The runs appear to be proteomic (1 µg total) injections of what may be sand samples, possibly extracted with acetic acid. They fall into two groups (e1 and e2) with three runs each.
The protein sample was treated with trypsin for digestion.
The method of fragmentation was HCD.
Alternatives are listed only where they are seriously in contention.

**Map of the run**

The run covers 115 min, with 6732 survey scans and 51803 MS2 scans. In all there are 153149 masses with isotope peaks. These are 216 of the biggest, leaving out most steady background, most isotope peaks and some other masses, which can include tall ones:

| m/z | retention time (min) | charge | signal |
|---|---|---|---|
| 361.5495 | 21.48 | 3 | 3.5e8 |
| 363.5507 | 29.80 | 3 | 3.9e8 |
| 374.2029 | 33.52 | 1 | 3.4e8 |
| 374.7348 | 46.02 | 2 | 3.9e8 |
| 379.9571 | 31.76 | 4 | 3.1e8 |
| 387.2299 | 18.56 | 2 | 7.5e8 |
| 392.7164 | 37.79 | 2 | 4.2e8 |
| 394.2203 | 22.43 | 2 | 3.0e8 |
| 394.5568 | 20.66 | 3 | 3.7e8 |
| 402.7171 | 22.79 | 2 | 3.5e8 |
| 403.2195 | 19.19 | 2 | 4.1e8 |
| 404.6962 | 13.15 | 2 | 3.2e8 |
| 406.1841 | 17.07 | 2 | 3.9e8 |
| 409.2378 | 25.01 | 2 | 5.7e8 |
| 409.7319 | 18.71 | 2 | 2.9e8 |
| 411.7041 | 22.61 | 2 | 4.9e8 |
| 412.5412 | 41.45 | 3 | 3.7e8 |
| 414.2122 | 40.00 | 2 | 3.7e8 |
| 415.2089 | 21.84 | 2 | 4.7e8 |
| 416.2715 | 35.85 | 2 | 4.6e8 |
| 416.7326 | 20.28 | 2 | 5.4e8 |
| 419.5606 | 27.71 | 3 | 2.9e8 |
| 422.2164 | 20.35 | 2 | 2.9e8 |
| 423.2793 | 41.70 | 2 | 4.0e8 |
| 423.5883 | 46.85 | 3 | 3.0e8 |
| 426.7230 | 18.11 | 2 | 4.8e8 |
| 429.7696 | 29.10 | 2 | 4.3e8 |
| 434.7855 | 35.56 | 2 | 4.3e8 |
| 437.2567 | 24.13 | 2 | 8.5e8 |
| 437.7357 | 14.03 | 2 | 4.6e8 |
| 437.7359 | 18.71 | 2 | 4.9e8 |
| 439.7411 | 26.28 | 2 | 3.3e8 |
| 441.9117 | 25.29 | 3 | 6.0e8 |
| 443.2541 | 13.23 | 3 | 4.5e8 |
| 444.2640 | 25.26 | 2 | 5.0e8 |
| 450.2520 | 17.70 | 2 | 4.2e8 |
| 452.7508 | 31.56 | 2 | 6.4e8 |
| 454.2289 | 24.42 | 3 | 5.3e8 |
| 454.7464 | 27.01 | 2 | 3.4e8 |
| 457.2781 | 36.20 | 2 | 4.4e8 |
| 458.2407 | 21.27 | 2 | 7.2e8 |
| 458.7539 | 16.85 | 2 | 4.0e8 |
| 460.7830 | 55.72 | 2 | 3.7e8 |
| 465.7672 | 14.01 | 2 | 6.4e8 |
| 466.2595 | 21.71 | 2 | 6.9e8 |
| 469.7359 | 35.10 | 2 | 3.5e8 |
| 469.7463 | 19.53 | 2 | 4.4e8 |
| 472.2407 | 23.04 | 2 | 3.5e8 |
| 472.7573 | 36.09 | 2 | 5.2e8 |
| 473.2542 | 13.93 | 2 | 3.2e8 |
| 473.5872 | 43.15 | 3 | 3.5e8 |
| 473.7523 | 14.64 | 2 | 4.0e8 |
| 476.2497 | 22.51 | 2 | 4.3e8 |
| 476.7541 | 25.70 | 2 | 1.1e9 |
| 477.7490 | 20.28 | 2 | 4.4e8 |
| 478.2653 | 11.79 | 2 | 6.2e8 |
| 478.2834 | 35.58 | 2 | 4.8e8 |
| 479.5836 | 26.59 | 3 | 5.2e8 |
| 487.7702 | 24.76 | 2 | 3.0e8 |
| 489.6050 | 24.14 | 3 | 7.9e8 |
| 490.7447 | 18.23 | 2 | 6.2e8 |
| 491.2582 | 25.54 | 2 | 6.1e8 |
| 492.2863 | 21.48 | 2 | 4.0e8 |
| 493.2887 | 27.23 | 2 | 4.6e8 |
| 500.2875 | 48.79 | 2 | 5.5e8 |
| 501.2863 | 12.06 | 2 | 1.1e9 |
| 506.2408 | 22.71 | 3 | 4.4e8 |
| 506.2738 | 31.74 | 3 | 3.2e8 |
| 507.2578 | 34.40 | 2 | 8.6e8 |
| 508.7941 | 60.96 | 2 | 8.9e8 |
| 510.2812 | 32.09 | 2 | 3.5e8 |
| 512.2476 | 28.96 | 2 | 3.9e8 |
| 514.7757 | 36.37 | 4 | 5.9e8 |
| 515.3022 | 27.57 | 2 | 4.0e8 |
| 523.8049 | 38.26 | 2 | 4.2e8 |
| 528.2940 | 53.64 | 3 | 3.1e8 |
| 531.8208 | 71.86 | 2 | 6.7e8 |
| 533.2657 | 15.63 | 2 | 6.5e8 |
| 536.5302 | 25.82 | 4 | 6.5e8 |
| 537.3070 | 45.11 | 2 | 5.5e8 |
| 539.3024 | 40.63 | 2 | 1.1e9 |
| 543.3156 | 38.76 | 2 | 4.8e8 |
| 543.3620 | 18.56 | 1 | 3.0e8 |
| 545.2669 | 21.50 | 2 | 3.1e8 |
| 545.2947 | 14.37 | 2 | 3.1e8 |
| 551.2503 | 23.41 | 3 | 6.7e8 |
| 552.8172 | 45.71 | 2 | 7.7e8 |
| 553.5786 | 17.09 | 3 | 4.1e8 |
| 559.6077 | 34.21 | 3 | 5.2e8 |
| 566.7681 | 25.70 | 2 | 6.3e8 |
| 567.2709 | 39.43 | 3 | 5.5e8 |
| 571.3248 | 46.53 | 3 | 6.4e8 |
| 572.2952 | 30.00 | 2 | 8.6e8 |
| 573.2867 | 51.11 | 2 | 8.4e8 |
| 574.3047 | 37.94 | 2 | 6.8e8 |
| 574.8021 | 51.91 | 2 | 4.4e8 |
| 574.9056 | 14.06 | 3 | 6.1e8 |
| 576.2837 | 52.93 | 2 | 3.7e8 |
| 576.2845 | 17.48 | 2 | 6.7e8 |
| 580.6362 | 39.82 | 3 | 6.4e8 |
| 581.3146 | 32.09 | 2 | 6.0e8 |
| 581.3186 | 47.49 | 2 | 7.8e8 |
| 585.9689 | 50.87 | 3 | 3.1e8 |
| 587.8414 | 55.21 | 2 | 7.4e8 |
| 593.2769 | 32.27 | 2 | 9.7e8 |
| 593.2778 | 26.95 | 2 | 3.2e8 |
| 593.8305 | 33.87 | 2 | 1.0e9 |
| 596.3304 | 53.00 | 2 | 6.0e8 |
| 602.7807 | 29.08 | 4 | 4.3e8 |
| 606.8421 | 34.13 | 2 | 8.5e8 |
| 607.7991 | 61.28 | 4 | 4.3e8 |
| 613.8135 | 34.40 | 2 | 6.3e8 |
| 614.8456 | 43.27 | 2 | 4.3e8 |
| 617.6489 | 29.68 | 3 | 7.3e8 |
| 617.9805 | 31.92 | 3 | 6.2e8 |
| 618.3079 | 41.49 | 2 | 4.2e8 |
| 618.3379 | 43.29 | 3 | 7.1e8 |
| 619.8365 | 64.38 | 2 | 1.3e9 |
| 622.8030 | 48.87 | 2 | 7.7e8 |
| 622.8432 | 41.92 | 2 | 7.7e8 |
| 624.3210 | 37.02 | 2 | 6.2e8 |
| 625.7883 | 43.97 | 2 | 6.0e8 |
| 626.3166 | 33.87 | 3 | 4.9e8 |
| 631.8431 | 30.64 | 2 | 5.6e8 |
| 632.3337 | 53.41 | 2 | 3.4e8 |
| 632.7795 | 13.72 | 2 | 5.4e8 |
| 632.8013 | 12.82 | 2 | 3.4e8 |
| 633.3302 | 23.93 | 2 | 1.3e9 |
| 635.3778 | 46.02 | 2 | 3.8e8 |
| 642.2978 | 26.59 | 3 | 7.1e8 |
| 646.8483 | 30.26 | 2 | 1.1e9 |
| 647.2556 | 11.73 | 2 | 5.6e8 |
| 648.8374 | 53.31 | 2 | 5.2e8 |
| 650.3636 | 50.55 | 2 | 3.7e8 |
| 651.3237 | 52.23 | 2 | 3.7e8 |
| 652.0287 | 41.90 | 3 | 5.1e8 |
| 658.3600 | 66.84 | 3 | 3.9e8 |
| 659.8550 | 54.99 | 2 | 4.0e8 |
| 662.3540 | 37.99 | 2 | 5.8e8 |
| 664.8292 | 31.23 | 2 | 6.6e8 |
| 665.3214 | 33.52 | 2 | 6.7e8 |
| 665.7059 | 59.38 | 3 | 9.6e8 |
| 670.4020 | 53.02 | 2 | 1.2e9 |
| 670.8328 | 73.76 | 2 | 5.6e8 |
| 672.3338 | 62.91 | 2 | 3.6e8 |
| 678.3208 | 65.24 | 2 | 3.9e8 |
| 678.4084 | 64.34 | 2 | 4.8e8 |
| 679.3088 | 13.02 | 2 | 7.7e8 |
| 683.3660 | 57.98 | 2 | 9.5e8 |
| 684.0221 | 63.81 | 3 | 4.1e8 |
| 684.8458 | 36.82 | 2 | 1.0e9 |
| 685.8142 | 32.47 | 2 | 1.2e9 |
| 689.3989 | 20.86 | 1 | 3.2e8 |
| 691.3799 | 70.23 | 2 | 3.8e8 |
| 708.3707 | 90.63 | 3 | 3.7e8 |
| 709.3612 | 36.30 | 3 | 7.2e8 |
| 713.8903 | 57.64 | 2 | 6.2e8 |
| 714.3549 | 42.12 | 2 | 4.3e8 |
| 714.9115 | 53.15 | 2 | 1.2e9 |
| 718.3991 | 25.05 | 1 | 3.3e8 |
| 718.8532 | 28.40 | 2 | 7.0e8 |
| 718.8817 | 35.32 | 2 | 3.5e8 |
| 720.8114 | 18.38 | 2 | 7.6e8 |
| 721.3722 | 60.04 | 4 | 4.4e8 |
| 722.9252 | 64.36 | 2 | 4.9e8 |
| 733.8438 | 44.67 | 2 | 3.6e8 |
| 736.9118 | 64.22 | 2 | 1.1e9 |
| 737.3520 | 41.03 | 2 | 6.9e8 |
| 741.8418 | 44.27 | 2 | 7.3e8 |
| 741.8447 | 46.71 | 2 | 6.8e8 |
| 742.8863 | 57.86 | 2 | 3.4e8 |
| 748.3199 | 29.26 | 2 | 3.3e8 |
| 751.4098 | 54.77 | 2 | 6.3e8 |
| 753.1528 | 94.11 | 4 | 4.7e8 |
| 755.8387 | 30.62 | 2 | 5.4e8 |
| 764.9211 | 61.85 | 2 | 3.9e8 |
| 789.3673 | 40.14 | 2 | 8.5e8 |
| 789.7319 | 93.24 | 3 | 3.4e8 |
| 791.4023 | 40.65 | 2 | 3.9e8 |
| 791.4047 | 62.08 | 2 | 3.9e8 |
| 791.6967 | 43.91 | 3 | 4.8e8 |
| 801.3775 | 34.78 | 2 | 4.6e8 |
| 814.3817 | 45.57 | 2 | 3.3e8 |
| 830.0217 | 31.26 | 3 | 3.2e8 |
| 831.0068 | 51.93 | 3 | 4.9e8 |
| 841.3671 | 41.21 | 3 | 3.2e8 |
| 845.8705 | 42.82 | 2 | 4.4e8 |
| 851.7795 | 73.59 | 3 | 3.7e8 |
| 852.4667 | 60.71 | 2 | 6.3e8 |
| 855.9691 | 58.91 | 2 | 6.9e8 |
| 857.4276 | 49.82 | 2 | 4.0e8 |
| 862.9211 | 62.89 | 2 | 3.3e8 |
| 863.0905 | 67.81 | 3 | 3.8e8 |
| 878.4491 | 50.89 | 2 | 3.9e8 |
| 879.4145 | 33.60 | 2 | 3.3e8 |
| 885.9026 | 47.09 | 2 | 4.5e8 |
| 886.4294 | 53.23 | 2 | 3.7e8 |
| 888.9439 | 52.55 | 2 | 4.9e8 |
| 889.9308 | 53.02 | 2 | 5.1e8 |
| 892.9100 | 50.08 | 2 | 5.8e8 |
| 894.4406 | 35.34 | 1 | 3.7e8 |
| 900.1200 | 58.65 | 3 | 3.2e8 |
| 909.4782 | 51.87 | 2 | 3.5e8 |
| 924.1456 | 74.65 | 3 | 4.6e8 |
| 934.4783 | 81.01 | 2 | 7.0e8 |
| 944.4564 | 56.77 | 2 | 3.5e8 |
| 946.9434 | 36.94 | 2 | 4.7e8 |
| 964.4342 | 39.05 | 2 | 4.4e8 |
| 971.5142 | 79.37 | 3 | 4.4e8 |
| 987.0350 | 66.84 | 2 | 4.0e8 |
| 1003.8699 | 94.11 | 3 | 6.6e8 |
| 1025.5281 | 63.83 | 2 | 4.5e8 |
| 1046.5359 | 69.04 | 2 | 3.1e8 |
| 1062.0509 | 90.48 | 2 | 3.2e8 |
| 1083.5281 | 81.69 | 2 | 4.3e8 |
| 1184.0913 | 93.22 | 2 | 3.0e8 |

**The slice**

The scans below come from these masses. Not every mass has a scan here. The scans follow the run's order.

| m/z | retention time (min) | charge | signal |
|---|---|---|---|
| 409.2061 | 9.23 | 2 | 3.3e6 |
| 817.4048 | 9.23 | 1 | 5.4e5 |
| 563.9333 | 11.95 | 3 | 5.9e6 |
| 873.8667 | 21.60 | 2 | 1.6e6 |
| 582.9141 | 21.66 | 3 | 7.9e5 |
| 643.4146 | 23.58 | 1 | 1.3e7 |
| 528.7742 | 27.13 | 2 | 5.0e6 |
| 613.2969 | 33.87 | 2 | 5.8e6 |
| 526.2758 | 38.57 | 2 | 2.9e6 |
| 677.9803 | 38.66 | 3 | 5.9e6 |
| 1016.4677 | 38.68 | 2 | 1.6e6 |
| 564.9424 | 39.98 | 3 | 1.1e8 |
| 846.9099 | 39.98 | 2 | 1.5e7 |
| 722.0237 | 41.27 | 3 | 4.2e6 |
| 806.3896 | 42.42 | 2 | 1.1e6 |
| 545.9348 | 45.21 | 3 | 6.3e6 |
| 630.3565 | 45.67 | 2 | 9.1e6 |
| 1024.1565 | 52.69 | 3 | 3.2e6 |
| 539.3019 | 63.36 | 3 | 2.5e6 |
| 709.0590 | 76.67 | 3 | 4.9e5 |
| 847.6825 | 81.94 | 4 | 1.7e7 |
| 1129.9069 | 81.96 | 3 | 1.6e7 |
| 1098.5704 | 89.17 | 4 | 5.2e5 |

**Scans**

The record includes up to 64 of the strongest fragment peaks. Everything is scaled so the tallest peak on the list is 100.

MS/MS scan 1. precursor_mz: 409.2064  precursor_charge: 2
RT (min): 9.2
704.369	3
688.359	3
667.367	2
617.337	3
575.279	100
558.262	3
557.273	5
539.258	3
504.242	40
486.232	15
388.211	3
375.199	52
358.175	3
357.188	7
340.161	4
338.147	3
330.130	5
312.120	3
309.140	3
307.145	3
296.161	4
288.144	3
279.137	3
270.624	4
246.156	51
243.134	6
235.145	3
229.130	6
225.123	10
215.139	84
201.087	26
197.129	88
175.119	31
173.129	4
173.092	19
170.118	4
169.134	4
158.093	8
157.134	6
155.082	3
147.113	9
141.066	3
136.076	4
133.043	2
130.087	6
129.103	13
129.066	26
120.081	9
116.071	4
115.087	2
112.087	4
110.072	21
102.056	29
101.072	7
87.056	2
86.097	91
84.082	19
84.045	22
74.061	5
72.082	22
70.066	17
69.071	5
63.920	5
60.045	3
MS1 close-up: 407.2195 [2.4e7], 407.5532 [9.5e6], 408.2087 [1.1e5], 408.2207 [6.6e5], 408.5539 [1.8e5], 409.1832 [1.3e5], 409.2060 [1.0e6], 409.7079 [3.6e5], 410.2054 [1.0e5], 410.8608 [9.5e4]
Peaks accounted for: y1+ at 175.119, y2+ at 246.156, y3+ at 375.199, y4+ at 504.242, y5+ at 575.279, y5++ at 288.144, y6+ at 688.359, b2+ at 243.134, y1-NH3+ at 158.093, y2-NH3+ at 229.130, y3-H2O+ at 357.188, y3-NH3+ at 358.175, y4-H2O+ at 486.232, y5-H2O+ at 557.273, y5-H2O++ at 279.137, b2-H2O+ at 225.123, b3-H2O+ at 296.161, a1+ at 102.056, a2+ at 215.139, int(AE-CO) at 173.092, int(AE) at 201.087, int(AEE-H2O) at 312.120, int(AEE) at 330.130, immonium E-H2O at 84.045, immonium L/I at 86.097, immonium R-NH3 at 112.087
Best candidate: EIAEEAR
Confidence in the match: 0.90

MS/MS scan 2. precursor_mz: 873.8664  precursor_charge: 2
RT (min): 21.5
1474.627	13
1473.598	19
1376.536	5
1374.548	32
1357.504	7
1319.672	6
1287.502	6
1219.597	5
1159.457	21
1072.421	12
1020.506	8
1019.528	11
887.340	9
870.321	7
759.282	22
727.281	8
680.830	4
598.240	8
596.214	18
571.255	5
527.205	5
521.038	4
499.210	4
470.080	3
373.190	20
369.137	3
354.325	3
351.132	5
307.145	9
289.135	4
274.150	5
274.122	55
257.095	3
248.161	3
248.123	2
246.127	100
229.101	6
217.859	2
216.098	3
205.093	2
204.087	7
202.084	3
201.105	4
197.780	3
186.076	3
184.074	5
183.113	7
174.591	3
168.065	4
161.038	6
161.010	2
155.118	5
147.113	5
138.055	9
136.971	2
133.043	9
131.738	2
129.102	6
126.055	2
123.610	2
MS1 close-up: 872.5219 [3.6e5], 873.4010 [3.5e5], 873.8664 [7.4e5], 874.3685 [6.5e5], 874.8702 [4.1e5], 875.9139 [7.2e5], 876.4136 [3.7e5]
Peaks accounted for: y1+ at 147.113, y2+ at 307.145, y4+ at 596.214, y5+ at 759.282, y6+ at 887.340, y8+ at 1072.421, y9+ at 1159.457, y10+ at 1287.502, y11+ at 1374.548, y12+ at 1473.598, b2+ at 274.122, b3+ at 373.190, y1-H2O+ at 129.102, y2-H2O+ at 289.135, y6-NH3+ at 870.321, y11-NH3+ at 1357.504, b5-NH3+ at 571.255, a1+ at 133.043, a2+ at 246.127, int(SQ) at 216.098
Best candidate: C[+57.0215]IVSQSGQQYC[+57.0215]EC[+57.0215]K
Confidence in the match: 0.99

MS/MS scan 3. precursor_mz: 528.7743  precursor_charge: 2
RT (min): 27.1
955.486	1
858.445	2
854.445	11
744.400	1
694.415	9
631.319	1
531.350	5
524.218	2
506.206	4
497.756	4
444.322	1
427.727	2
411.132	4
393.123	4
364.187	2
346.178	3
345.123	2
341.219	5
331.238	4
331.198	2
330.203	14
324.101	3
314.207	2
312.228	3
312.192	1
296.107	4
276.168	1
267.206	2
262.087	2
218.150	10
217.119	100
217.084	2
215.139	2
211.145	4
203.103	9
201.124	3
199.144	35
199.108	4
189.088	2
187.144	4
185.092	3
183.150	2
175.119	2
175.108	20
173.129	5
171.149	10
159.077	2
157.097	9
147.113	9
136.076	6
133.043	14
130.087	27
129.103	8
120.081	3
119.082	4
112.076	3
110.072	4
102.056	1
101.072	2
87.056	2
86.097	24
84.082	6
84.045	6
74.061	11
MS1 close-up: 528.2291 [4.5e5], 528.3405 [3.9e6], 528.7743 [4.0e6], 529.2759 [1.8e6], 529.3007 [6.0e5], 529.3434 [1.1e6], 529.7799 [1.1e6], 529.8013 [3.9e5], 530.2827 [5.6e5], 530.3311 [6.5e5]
Peaks accounted for: y1+ at 147.113, y2+ at 218.150, y3+ at 331.238, y4+ at 444.322, y5+ at 531.350, y6+ at 694.415, y7+ at 854.445, y7++ at 427.727, y8+ at 955.486, b2+ at 203.103, y1-H2O+ at 129.103, y1-NH3+ at 130.087, y2-NH3+ at 201.124, y3-NH3+ at 314.207, b2-H2O+ at 185.092, b3-H2O+ at 345.123, a1+ at 74.061, a2+ at 175.108, int(YSL-H2O) at 346.178, int(YSL) at 364.187, int(C[+57.0215]YS-H2O) at 393.123, int(C[+57.0215]YS) at 411.132, int(C[+57.0215]YSL) at 524.218, immonium K-NH3 at 84.082, immonium L/I at 86.097, immonium C(cam) at 133.043, immonium Y at 136.076
Best candidate: TTC[+57.0215]YSLIAK
Confidence in the match: 0.99

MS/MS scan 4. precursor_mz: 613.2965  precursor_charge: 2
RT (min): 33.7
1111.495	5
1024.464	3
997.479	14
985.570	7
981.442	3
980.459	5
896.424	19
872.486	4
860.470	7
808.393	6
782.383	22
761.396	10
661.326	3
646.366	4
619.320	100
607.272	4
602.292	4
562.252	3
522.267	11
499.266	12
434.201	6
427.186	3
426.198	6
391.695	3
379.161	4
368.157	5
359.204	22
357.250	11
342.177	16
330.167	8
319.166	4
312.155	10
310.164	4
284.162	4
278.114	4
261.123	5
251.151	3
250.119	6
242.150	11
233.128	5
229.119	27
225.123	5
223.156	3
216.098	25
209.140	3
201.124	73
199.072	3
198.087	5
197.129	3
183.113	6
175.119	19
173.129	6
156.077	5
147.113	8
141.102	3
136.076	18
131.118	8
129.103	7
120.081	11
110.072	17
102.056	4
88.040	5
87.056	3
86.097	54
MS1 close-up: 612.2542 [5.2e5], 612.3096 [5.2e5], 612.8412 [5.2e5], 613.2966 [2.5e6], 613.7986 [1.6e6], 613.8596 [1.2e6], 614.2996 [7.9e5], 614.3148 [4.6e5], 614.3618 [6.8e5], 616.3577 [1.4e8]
Peaks accounted for: y1+ at 175.119, y3+ at 359.204, y4+ at 522.267, y5+ at 619.320, y5++ at 310.164, y6+ at 782.383, y6++ at 391.695, y7+ at 896.424, y8+ at 997.479, b2+ at 229.119, b3+ at 330.167, b5+ at 607.272, y3-NH3+ at 342.177, y5-NH3+ at 602.292, b3-H2O+ at 312.155, b4-H2O+ at 426.198, b4-NH3+ at 427.186, a1+ at 88.040, a2+ at 201.124, int(TN-H2O) at 198.087, int(TN) at 216.098, int(YP-CO) at 233.128, int(NY-CO) at 250.119, int(YP) at 261.123, int(NY) at 278.114, int(TNY) at 379.161, immonium L/I at 86.097, immonium N at 87.056, immonium Y at 136.076
Best candidate: DLTNYPYPSR
Confidence in the match: 0.99

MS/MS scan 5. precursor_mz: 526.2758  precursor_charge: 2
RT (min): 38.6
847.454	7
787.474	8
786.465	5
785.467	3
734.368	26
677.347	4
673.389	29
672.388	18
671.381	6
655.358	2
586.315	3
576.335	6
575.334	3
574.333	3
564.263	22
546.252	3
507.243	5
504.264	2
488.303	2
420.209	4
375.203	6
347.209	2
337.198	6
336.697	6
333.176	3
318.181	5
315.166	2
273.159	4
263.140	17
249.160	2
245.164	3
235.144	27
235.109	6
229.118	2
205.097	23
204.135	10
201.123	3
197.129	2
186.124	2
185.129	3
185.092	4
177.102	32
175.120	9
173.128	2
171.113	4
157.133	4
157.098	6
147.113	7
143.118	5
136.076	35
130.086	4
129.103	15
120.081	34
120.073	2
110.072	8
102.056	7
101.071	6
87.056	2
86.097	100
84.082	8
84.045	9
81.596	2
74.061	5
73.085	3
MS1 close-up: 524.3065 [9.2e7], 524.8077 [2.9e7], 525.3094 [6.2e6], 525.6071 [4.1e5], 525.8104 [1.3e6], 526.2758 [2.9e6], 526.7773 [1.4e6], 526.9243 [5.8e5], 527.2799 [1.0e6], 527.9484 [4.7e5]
Peaks accounted for: y1+ at 147.113, y2+ at 204.135, y3+ at 333.176, y4+ at 420.209, y5+ at 507.243, y6+ at 564.263, y7+ at 677.347, y8+ at 734.368, y9+ at 847.454, b2+ at 205.097, b3+ at 318.181, b4+ at 375.203, y1-H2O+ at 129.103, y1-NH3+ at 130.086, y2-H2O+ at 186.124, y3-H2O+ at 315.166, y6-H2O+ at 546.252, a2+ at 177.102, a4+ at 347.209, int(LG-CO) at 143.118, int(LG) at 171.113, immonium E-H2O at 84.045, immonium K-NH3 at 84.082, immonium L/I at 86.097, immonium E at 102.056, immonium F at 120.081
Best candidate: GFLGIGSSEGK
Confidence in the match: 0.99

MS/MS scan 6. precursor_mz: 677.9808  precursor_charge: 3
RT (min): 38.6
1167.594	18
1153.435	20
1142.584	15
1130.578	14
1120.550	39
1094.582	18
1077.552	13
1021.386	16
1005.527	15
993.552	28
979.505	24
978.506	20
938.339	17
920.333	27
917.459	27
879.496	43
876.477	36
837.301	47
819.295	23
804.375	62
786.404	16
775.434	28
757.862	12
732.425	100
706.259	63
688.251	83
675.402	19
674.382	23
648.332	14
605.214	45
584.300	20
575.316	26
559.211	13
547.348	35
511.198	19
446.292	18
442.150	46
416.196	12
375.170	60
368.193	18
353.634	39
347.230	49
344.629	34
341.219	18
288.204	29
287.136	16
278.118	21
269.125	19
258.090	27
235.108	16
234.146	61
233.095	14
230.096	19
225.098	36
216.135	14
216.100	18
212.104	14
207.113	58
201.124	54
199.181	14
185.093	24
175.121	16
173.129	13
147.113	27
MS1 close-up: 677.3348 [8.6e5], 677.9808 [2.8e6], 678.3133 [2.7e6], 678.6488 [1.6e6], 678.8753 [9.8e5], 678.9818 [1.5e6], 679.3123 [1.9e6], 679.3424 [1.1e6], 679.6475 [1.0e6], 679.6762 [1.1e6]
Peaks accounted for: y1+ at 147.113, y2+ at 234.146, y3+ at 347.230, y4+ at 446.292, y5+ at 547.348, y6+ at 675.402, y7+ at 732.425, y8+ at 879.496, y10+ at 1094.582, b2+ at 225.098, b4+ at 442.150, b5+ at 605.214, b6+ at 706.259, b6++ at 353.634, b7+ at 837.301, b8+ at 938.339, b10+ at 1153.435, y2-H2O+ at 216.135, y10-NH3+ at 1077.552, b6-H2O+ at 688.251, b6-H2O++ at 344.629, b7-H2O+ at 819.295, b8-H2O+ at 920.333, b9-H2O+ at 1021.386, b9-H2O++ at 511.198, int(TV-CO) at 173.129, int(TV) at 201.124, int(TN) at 216.100, int(TM) at 233.095, int(GQT-H2O) at 269.125, int(GQT) at 287.136
Best candidate: HSGC[+57.0215]YTMTTNFGQTVISK
Confidence in the match: 0.99

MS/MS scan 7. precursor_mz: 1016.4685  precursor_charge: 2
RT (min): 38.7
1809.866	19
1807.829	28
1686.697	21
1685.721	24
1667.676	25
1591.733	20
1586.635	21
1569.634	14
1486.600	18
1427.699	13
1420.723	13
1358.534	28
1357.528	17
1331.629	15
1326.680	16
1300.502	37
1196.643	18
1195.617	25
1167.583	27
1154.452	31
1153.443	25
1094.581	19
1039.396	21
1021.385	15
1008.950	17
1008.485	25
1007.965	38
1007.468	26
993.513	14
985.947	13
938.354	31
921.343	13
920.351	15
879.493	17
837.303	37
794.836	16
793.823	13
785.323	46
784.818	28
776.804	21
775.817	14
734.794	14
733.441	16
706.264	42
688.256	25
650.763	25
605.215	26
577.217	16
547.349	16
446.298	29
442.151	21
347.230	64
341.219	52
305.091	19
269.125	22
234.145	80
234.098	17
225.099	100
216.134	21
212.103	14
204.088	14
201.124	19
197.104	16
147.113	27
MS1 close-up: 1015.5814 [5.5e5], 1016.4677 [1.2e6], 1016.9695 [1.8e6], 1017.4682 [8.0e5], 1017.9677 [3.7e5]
The same neutral mass as scan 6, at another charge and at about the same time. Shared peaks include scan 6's b10+, y1+, y2+, y3+, y4+, y5+, y8+ and y10+.
Peaks accounted for: y1+ at 147.113, y2+ at 234.145, y3+ at 347.230, y4+ at 446.298, y5+ at 547.349, y8+ at 879.493, y10+ at 1094.581, y11+ at 1195.617, y12+ at 1326.680, y13+ at 1427.699, y16+ at 1807.829, b2+ at 225.099, b4+ at 442.151, b5+ at 605.215, b6+ at 706.264, b7+ at 837.303, b8+ at 938.354, b9+ at 1039.396, b10+ at 1153.443, b10++ at 577.217, b11+ at 1300.502, b11++ at 650.763, b12+ at 1357.528, b14+ at 1586.635, b14++ at 793.823, b15+ at 1685.721, y2-H2O+ at 216.134, b6-H2O+ at 688.256, b8-H2O+ at 920.351, b9-H2O+ at 1021.385, b13-NH3++ at 734.794, b14-NH3+ at 1569.634, b14-H2O++ at 784.818, b14-NH3++ at 785.323, b15-H2O+ at 1667.676, a2+ at 197.104, precursor-H2O++ at 1007.468, precursor-NH3++ at 1007.965, int(TV) at 201.124, int(SGC[+57.0215]) at 305.091, b10+ M+1 at 1154.452, b12+ M+1 at 1358.534
Best candidate: HSGC[+57.0215]YTMTTNFGQTVISK
Confidence in the match: 0.99

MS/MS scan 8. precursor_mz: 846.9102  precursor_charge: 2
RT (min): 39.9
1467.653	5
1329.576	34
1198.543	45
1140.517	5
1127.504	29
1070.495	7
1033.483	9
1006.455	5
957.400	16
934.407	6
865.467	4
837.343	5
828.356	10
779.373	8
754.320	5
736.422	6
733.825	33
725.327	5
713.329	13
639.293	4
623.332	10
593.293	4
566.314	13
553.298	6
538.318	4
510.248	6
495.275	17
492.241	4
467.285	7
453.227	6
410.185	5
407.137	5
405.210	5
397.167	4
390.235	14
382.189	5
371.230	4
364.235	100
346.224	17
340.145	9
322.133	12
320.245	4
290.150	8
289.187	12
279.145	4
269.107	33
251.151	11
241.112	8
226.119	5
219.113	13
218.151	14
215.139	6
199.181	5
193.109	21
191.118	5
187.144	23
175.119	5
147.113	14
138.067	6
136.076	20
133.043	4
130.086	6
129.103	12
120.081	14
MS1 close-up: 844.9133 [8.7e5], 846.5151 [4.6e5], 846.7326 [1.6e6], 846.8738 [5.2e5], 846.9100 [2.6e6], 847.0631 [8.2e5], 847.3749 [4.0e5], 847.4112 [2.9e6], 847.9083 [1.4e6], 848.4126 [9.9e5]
Peaks accounted for: y1+ at 147.113, y2+ at 218.151, y3+ at 289.187, y4+ at 390.235, y5+ at 553.298, y6+ at 713.329, y7+ at 828.356, y8+ at 957.400, y10+ at 1127.504, y11+ at 1198.543, y12+ at 1329.576, y13++ at 733.825, b3+ at 364.235, b4+ at 495.275, b5+ at 566.314, b6+ at 623.332, b7+ at 736.422, b8+ at 865.467, b10+ at 1140.517, y1-H2O+ at 129.103, y1-NH3+ at 130.086, b3-H2O+ at 346.224, a2+ at 199.181, a5+ at 538.318, int(HM-CO) at 241.112, int(LH) at 251.151, int(HM) at 269.107, int(HMA) at 340.145, int(LHM) at 382.189, int(HMAG) at 397.167, int(LHMA) at 453.227, immonium C(cam) at 133.043, immonium Y at 136.076
Best candidate: LLHMAGIEDC[+57.0215]YTAAK
Confidence in the match: 0.99

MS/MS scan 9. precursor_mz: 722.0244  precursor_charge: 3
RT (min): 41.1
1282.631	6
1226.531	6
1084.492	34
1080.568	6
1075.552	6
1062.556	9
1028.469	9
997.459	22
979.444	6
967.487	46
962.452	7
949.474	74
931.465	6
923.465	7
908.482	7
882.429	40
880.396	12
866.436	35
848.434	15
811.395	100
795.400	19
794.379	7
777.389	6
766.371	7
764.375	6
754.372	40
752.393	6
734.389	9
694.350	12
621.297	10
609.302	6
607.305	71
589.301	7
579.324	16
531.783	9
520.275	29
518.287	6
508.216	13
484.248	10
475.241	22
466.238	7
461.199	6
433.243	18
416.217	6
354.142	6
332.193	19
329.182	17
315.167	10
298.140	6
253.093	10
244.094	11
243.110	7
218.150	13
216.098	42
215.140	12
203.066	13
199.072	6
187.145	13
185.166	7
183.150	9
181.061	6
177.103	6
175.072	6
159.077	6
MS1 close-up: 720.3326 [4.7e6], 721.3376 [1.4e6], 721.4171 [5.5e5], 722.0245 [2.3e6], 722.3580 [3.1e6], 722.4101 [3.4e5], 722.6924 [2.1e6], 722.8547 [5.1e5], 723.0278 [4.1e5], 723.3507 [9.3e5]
Peaks accounted for: y2+ at 218.150, y3+ at 332.193, y4+ at 433.243, y5+ at 520.275, y6+ at 607.305, y7+ at 754.372, y8+ at 811.395, y9+ at 882.429, y10+ at 997.459, y11+ at 1084.492, b2+ at 216.098, b3+ at 329.182, b5+ at 579.324, b6+ at 694.350, b7+ at 795.400, b8+ at 866.436, b9+ at 967.487, b9++ at 484.248, b10+ at 1080.568, b12+ at 1282.631, y3-NH3+ at 315.167, y4-NH3+ at 416.217, y6-H2O+ at 589.301, y10-H2O+ at 979.444, b2-NH3+ at 199.072, b7-H2O+ at 777.389, b8-H2O+ at 848.434, b9-H2O+ at 949.474, b9-H2O++ at 475.241, b10-H2O+ at 1062.556, b10-H2O++ at 531.783, int(SS) at 175.072, int(TL-CO) at 187.145, int(SD) at 203.066, int(TL) at 215.140, int(DAG) at 244.094, int(HD) at 253.093, int(HDT) at 354.142
Best candidate: SQLLHDTATLSDAGFSSTNAK
Confidence in the match: 0.99

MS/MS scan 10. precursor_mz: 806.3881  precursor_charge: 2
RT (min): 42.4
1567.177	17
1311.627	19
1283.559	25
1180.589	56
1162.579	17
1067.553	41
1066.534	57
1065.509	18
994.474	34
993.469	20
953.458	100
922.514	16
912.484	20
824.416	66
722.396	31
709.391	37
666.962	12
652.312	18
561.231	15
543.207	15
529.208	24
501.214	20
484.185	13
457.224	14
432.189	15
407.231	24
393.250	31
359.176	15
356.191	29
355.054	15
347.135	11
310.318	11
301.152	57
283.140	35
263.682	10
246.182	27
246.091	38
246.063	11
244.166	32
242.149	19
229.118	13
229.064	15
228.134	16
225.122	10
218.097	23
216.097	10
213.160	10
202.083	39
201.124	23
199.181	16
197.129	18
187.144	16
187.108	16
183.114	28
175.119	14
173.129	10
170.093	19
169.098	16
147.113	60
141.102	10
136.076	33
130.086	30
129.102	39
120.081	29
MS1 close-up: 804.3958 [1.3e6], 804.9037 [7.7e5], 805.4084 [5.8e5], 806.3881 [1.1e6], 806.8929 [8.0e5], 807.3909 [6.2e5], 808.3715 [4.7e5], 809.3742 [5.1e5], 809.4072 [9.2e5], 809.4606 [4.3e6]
Peaks accounted for: y1+ at 147.113, y2+ at 246.182, y3+ at 393.250, y6+ at 709.391, y7+ at 824.416, y8+ at 953.458, y9+ at 1066.534, y10+ at 1180.589, y11+ at 1311.627, b2+ at 187.108, b3+ at 301.152, b4+ at 432.189, y1-H2O+ at 129.102, y1-NH3+ at 130.086, y10-H2O+ at 1162.579, b2-H2O+ at 169.098, b3-H2O+ at 283.140, b5-NH3+ at 529.208, int(SN) at 202.083, int(NM-CO) at 218.097, int(NL) at 228.134, int(NM) at 246.091, int(MNL) at 359.176, immonium F at 120.081
Best candidate: VSNMNLEDSTQFVK
Confidence in the match: 0.99

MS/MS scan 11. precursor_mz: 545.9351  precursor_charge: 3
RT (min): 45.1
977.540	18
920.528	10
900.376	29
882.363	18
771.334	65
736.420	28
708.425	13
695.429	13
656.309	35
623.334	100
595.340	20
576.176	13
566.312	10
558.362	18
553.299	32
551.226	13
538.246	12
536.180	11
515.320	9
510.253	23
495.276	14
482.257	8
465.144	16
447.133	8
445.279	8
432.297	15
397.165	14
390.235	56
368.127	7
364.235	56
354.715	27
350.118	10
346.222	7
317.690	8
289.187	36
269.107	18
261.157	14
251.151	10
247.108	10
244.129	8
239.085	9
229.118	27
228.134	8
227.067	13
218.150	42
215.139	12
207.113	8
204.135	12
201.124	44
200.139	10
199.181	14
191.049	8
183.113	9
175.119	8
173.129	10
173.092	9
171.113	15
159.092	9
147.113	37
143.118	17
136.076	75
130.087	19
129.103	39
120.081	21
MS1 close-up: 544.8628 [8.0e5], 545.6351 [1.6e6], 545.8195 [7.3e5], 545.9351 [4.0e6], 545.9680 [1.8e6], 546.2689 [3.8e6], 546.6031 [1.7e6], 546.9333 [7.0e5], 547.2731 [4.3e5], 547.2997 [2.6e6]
Relative to scan 8, this peptide measures about 57.02 Da lighter. Recurring here: that scan's b5+, b6+, b7+, y1+, y2+, y3+, y4+ and y5+. Shifted by that mass: that scan's y6+ to 656.309, y7+ to 771.334, y8+ to 900.376.
Peaks accounted for: y1+ at 147.113, y2+ at 218.150, y3+ at 289.187, y4+ at 390.235, y5+ at 553.299, y6+ at 656.309, y7+ at 771.334, y8+ at 900.376, b3+ at 364.235, b4+ at 495.276, b5+ at 566.312, b6+ at 623.334, b7+ at 736.420, y1-H2O+ at 129.103, y1-NH3+ at 130.087, y2-H2O+ at 200.139, y2-NH3+ at 201.124, y8-H2O+ at 882.363, b3-H2O+ at 346.222, a2+ at 199.181, a6+ at 595.340, a7+ at 708.425, int(GI-CO) at 143.118, int(GI) at 171.113, int(TA) at 173.092, int(TAA) at 244.129, int(LH) at 251.151, int(HM) at 269.107, int(CYT-H2O) at 350.118, int(CYT) at 368.127, int(HMAG) at 397.165, immonium Y at 136.076
Best candidate: LLHMAGIEDCYTAAK
Confidence in the match: 0.99

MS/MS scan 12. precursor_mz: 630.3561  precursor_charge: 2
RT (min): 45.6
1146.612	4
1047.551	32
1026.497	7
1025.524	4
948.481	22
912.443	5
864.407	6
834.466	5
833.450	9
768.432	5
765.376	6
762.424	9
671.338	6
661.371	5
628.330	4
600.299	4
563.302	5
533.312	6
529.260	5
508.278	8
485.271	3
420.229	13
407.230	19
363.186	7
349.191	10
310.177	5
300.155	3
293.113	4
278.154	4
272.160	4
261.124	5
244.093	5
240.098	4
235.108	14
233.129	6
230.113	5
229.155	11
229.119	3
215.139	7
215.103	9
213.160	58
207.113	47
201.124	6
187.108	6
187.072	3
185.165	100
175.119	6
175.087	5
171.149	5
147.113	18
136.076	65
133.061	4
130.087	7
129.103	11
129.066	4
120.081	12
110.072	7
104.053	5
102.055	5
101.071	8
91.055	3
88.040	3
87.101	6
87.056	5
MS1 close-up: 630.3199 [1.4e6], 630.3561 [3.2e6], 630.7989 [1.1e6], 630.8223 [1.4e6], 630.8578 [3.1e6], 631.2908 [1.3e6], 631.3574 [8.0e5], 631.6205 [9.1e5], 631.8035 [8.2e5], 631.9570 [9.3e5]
Peaks accounted for: y1+ at 147.113, y2+ at 278.154, y3+ at 349.191, y4+ at 420.229, y5+ at 533.312, y6+ at 661.371, y7+ at 762.424, y8+ at 833.450, y9+ at 948.481, y10+ at 1047.551, y11+ at 1146.612, b2+ at 213.160, y1-H2O+ at 129.103, y1-NH3+ at 130.087, y2-NH3+ at 261.124, a2+ at 185.165, int(DA) at 187.072, int(VD-CO) at 187.108, int(VD) at 215.103, int(TQ) at 230.113, immonium D at 88.040, immonium Q at 101.071, immonium M at 104.053
Best candidate: IVVDATQLAAMK
Confidence in the match: 0.99

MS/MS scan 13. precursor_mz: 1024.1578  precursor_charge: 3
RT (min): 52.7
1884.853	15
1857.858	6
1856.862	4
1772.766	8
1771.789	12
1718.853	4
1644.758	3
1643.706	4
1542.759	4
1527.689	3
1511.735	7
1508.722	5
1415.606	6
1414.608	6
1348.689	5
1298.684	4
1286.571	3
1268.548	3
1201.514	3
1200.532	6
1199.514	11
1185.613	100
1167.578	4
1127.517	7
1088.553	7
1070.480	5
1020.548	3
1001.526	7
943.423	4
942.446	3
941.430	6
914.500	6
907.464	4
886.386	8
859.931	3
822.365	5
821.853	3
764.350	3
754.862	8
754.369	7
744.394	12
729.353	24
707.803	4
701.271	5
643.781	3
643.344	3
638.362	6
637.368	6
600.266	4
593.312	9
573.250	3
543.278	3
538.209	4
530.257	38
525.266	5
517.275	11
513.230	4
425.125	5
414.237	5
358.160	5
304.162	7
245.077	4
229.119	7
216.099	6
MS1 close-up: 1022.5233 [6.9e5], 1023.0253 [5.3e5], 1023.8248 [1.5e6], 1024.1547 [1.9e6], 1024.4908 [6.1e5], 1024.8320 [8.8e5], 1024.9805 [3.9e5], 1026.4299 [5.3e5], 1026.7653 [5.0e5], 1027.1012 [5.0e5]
Peaks accounted for: y2+ at 304.162, y4+ at 530.257, y5+ at 643.344, y6+ at 744.394, y8+ at 914.500, y9+ at 1001.526, y10+ at 1088.553, y11+ at 1185.613, y11++ at 593.312, y12+ at 1298.684, y14+ at 1542.759, b5+ at 517.275, b7+ at 729.353, b9+ at 941.430, b10+ at 1070.480, b11+ at 1199.514, b11++ at 600.266, b12+ at 1286.571, b12++ at 643.781, b13+ at 1414.608, b13++ at 707.803, b14+ at 1527.689, b14++ at 764.350, b15++ at 821.853, b16+ at 1771.789, b16++ at 886.386, b17+ at 1884.853, y4-NH3+ at 513.230, y11-H2O+ at 1167.578, b12-H2O+ at 1268.548, a17+ at 1856.862, int(SQ) at 216.099, int(LD) at 229.119, int(DE) at 245.077, int(LDE) at 358.160, int(PSSGLT) at 543.278, b13+ M+1 at 1415.606, a17+ M+1 at 1857.858
Best candidate: SSSVRPDPDEESQLDEIPSSGLTIPEER selected as M+1
Confidence in the match: 0.99

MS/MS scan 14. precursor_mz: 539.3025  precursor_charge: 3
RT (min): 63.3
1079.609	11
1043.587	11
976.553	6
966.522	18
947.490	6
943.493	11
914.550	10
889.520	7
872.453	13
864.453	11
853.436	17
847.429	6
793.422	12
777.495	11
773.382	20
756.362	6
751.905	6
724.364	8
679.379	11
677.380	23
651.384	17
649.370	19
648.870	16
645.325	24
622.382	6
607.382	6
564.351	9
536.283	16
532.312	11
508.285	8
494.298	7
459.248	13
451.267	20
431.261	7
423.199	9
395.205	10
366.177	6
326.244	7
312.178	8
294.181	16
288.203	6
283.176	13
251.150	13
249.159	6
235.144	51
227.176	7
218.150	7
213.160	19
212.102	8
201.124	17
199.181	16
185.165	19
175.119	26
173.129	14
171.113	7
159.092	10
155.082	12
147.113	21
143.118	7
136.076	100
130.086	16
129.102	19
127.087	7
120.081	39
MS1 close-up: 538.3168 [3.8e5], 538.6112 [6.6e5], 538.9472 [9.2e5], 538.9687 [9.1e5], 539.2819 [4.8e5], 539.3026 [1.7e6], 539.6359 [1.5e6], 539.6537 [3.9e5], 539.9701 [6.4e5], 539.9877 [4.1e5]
Peaks accounted for: y1+ at 147.113, y2+ at 294.181, y4+ at 494.298, y5+ at 607.382, y7+ at 777.495, y8+ at 914.550, y9+ at 1043.587, y12++ at 648.870, y13++ at 677.380, y1-H2O+ at 129.102, y1-NH3+ at 130.086, a2+ at 235.144, int(GPG) at 212.102, int(VEH) at 366.177, int(GVEH) at 423.199, immonium F at 120.081, immonium Y at 136.076, y12++ M+1 at 649.370
Best candidate: VYGPGVEHGILSLFK
Confidence in the match: 0.99
Further peaks fit a co-eluting peptide: QNDLSLAVQWFHR [z=3] - y1+ at 175.119, y2+ at 312.178, y3+ at 459.248, y4+ at 645.325, y5+ at 773.382, y6+ at 872.453, y7+ at 943.493

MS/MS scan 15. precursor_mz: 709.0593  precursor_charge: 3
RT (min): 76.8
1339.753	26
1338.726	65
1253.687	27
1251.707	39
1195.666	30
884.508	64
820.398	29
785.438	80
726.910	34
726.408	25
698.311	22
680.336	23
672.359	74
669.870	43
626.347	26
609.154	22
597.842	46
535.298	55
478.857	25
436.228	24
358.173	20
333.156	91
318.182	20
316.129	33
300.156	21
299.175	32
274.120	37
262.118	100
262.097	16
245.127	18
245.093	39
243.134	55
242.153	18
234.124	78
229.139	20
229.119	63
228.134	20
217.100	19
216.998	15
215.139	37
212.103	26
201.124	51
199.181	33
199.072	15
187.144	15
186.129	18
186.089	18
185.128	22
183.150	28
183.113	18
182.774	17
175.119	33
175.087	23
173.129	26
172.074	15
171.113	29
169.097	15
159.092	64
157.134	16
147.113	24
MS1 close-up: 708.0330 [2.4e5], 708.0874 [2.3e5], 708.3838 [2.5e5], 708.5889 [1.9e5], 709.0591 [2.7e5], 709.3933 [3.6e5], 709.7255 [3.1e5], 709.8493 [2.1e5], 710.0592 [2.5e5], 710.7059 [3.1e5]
Peaks accounted for: y1+ at 175.119, y3+ at 436.228, y4+ at 535.298, y5+ at 672.359, y6+ at 785.438, y7+ at 884.508, y10++ at 597.842, y11+ at 1251.707, y11++ at 626.347, y12+ at 1338.726, y12++ at 669.870, y13++ at 726.408, b2+ at 262.118, b3+ at 333.156, b2-NH3+ at 245.093, b3-NH3+ at 316.129, a2+ at 234.124, int(AV) at 171.113, int(LS-CO) at 173.129, int(LS-H2O) at 183.113, int(LS) at 201.124, int(PN) at 212.103, int(EL-CO) at 215.139, int(VE) at 229.119, int(EL) at 243.134, int(AVE) at 300.156, int(FAV) at 318.182, y13++ M+1 at 726.910
Best candidate: NFAVELLSGPNVVLHVNFR
Confidence in the match: 0.99

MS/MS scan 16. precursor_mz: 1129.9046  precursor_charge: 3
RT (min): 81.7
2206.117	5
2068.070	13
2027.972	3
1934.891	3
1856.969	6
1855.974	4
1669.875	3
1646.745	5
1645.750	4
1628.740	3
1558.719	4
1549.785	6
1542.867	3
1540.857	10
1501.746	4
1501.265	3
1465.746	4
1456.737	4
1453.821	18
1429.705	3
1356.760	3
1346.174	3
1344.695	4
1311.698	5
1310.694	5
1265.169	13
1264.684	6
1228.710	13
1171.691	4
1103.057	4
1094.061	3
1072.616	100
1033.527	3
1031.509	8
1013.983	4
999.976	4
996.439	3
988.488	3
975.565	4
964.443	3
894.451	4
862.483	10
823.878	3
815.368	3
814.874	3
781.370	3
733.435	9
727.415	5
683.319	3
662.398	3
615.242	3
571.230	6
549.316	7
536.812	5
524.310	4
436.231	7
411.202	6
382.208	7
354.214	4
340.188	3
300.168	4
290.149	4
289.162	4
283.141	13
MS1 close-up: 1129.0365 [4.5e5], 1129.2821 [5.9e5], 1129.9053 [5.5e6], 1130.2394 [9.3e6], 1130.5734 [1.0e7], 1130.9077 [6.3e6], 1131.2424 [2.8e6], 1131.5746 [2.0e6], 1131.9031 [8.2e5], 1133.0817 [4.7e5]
Peaks accounted for: y3+ at 289.162, y4+ at 436.231, y5+ at 549.316, y6+ at 662.398, y7+ at 733.435, y8+ at 862.483, y9+ at 975.565, y10+ at 1072.616, y10++ at 536.812, y11+ at 1171.691, y12+ at 1228.710, y13+ at 1356.760, y14+ at 1453.821, y14++ at 727.415, y15+ at 1540.857, y16+ at 1669.875, y17+ at 1855.974, y19+ at 2068.070, y20++ at 1103.057, y23++ at 1264.684, y24++ at 1344.695, y26++ at 1465.746, y27++ at 1501.265, y28++ at 1549.785, y28+++ at 1033.527, b3+ at 290.149, b17+ at 1934.891, y20-H2O++ at 1094.061, y26-H2O++ at 1456.737, b7-NH3+ at 683.319, int(PAN) at 283.141, int(PIE) at 340.188, int(PQGV) at 382.208, int(PANQ) at 411.202, int(PIEAI) at 524.310, int(PANQC[+57.0215]) at 571.230, int(PDWES) at 615.242, y17+ M+1 at 1856.969
Best candidate: FAAPANQC[+57.0215]PIIHPDWESPQGVPIEAIIFGGR
Confidence in the match: 0.99

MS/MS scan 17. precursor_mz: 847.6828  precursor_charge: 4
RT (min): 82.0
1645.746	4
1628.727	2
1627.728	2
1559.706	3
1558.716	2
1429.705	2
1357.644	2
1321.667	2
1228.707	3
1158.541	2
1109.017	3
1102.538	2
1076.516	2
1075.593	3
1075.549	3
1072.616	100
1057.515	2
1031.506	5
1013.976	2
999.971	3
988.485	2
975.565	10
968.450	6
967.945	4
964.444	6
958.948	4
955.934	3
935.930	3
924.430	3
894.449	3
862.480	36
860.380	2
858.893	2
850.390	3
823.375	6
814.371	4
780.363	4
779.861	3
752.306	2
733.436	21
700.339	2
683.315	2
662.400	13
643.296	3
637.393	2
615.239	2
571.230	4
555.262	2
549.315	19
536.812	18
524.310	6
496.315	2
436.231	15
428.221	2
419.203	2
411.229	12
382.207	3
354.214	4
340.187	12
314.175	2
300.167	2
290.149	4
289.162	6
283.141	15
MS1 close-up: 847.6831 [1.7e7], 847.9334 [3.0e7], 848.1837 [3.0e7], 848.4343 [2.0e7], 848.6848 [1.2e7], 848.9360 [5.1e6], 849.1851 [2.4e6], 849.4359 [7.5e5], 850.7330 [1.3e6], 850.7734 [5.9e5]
The same neutral mass as scan 16, in a different charge state and at about the same time. Shared peaks include that scan's y5+, y6+, y7+, y8+, y9+, y10+, y10++ and y12+.
Peaks accounted for: y3+ at 289.162, y4+ at 436.231, y5+ at 549.315, y6+ at 662.400, y7+ at 733.436, y8+ at 862.480, y9+ at 975.565, y10+ at 1072.616, y10++ at 536.812, y12+ at 1228.707, b3+ at 290.149, b7+ at 700.339, b8+ at 860.380, b16++ at 924.430, b17++ at 967.945, b20++ at 1109.017, b21++ at 1158.541, y4-NH3+ at 419.203, b6-NH3+ at 555.262, b7-NH3+ at 683.315, b17-H2O++ at 958.948, int(PAN) at 283.141, int(PIE) at 340.187, int(PQGV) at 382.207, int(PIEAI) at 524.310, int(PANQC[+57.0215]) at 571.230, int(PDWES) at 615.239, int(PIEAII) at 637.393, b17++ M+1 at 968.450
Best candidate: FAAPANQC[+57.0215]PIIHPDWESPQGVPIEAIIFGGR
Confidence in the match: 0.99

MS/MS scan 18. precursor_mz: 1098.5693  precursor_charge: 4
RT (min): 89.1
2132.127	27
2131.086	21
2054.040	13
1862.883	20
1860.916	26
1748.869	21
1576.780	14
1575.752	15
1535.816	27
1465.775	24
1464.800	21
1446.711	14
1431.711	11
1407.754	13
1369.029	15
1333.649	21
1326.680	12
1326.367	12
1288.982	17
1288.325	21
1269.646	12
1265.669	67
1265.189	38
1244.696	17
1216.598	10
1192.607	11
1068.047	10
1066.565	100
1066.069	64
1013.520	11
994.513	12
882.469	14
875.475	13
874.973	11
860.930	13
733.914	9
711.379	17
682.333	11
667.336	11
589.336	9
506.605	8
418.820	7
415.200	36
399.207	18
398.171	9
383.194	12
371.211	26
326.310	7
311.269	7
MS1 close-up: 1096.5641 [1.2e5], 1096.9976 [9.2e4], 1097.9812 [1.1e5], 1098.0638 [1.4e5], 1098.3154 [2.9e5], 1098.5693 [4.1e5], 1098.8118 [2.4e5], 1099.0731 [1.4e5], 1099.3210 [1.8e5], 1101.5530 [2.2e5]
Peaks accounted for: y5+ at 589.336, y11+ at 1244.696, y12+ at 1407.754, y13+ at 1464.800, y14+ at 1535.816, y16++ at 874.973, y20+ at 2131.086, y20++ at 1066.069, y37++++ at 994.513, b3+ at 415.200, b16+ at 1860.916, b37+++ at 1333.649, b6-NH3+ at 682.333, int(PADV) at 383.194, int(LPMG) at 399.207, y16++ M+1 at 875.475, y20++ M+1 at 1066.565
Best candidate: WVEIGNSGMFRPEMLLPMGLPADVNVAGYGLSLERPTMIK selected as M+2
Confidence in the match: 0.85

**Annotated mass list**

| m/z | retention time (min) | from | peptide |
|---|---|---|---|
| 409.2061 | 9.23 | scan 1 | EIAEEAR |
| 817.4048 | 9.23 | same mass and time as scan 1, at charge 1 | EIAEEAR |
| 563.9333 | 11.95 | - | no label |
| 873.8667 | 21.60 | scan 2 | C[+57.0215]IVSQSGQQYC[+57.0215]EC[+57.0215]K |
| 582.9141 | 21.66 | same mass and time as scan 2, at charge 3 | C[+57.0215]IVSQSGQQYC[+57.0215]EC[+57.0215]K |
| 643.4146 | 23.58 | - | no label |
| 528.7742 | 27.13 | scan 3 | TTC[+57.0215]YSLIAK |
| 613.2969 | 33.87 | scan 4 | DLTNYPYPSR |
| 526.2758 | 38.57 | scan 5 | GFLGIGSSEGK |
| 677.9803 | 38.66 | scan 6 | HSGC[+57.0215]YTMTTNFGQTVISK |
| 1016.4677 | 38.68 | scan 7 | HSGC[+57.0215]YTMTTNFGQTVISK |
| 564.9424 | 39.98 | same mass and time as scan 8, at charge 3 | LLHMAGIEDC[+57.0215]YTAAK |
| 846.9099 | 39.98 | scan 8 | LLHMAGIEDC[+57.0215]YTAAK |
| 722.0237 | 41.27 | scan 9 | SQLLHDTATLSDAGFSSTNAK |
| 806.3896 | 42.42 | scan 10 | VSNMNLEDSTQFVK |
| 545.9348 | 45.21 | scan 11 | LLHMAGIEDCYTAAK |
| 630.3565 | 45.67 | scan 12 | IVVDATQLAAMK |
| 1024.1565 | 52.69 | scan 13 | SSSVRPDPDEESQLDEIPSSGLTIPEER selected as M+1 |
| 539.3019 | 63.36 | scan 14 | VYGPGVEHGILSLFK |
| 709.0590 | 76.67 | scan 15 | NFAVELLSGPNVVLHVNFR |
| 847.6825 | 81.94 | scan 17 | FAAPANQC[+57.0215]PIIHPDWESPQGVPIEAIIFGGR |
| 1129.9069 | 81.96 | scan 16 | FAAPANQC[+57.0215]PIIHPDWESPQGVPIEAIIFGGR |
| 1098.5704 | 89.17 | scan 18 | WVEIGNSGMFRPEMLLPMGLPADVNVAGYGLSLERPTMIK selected as M+2 |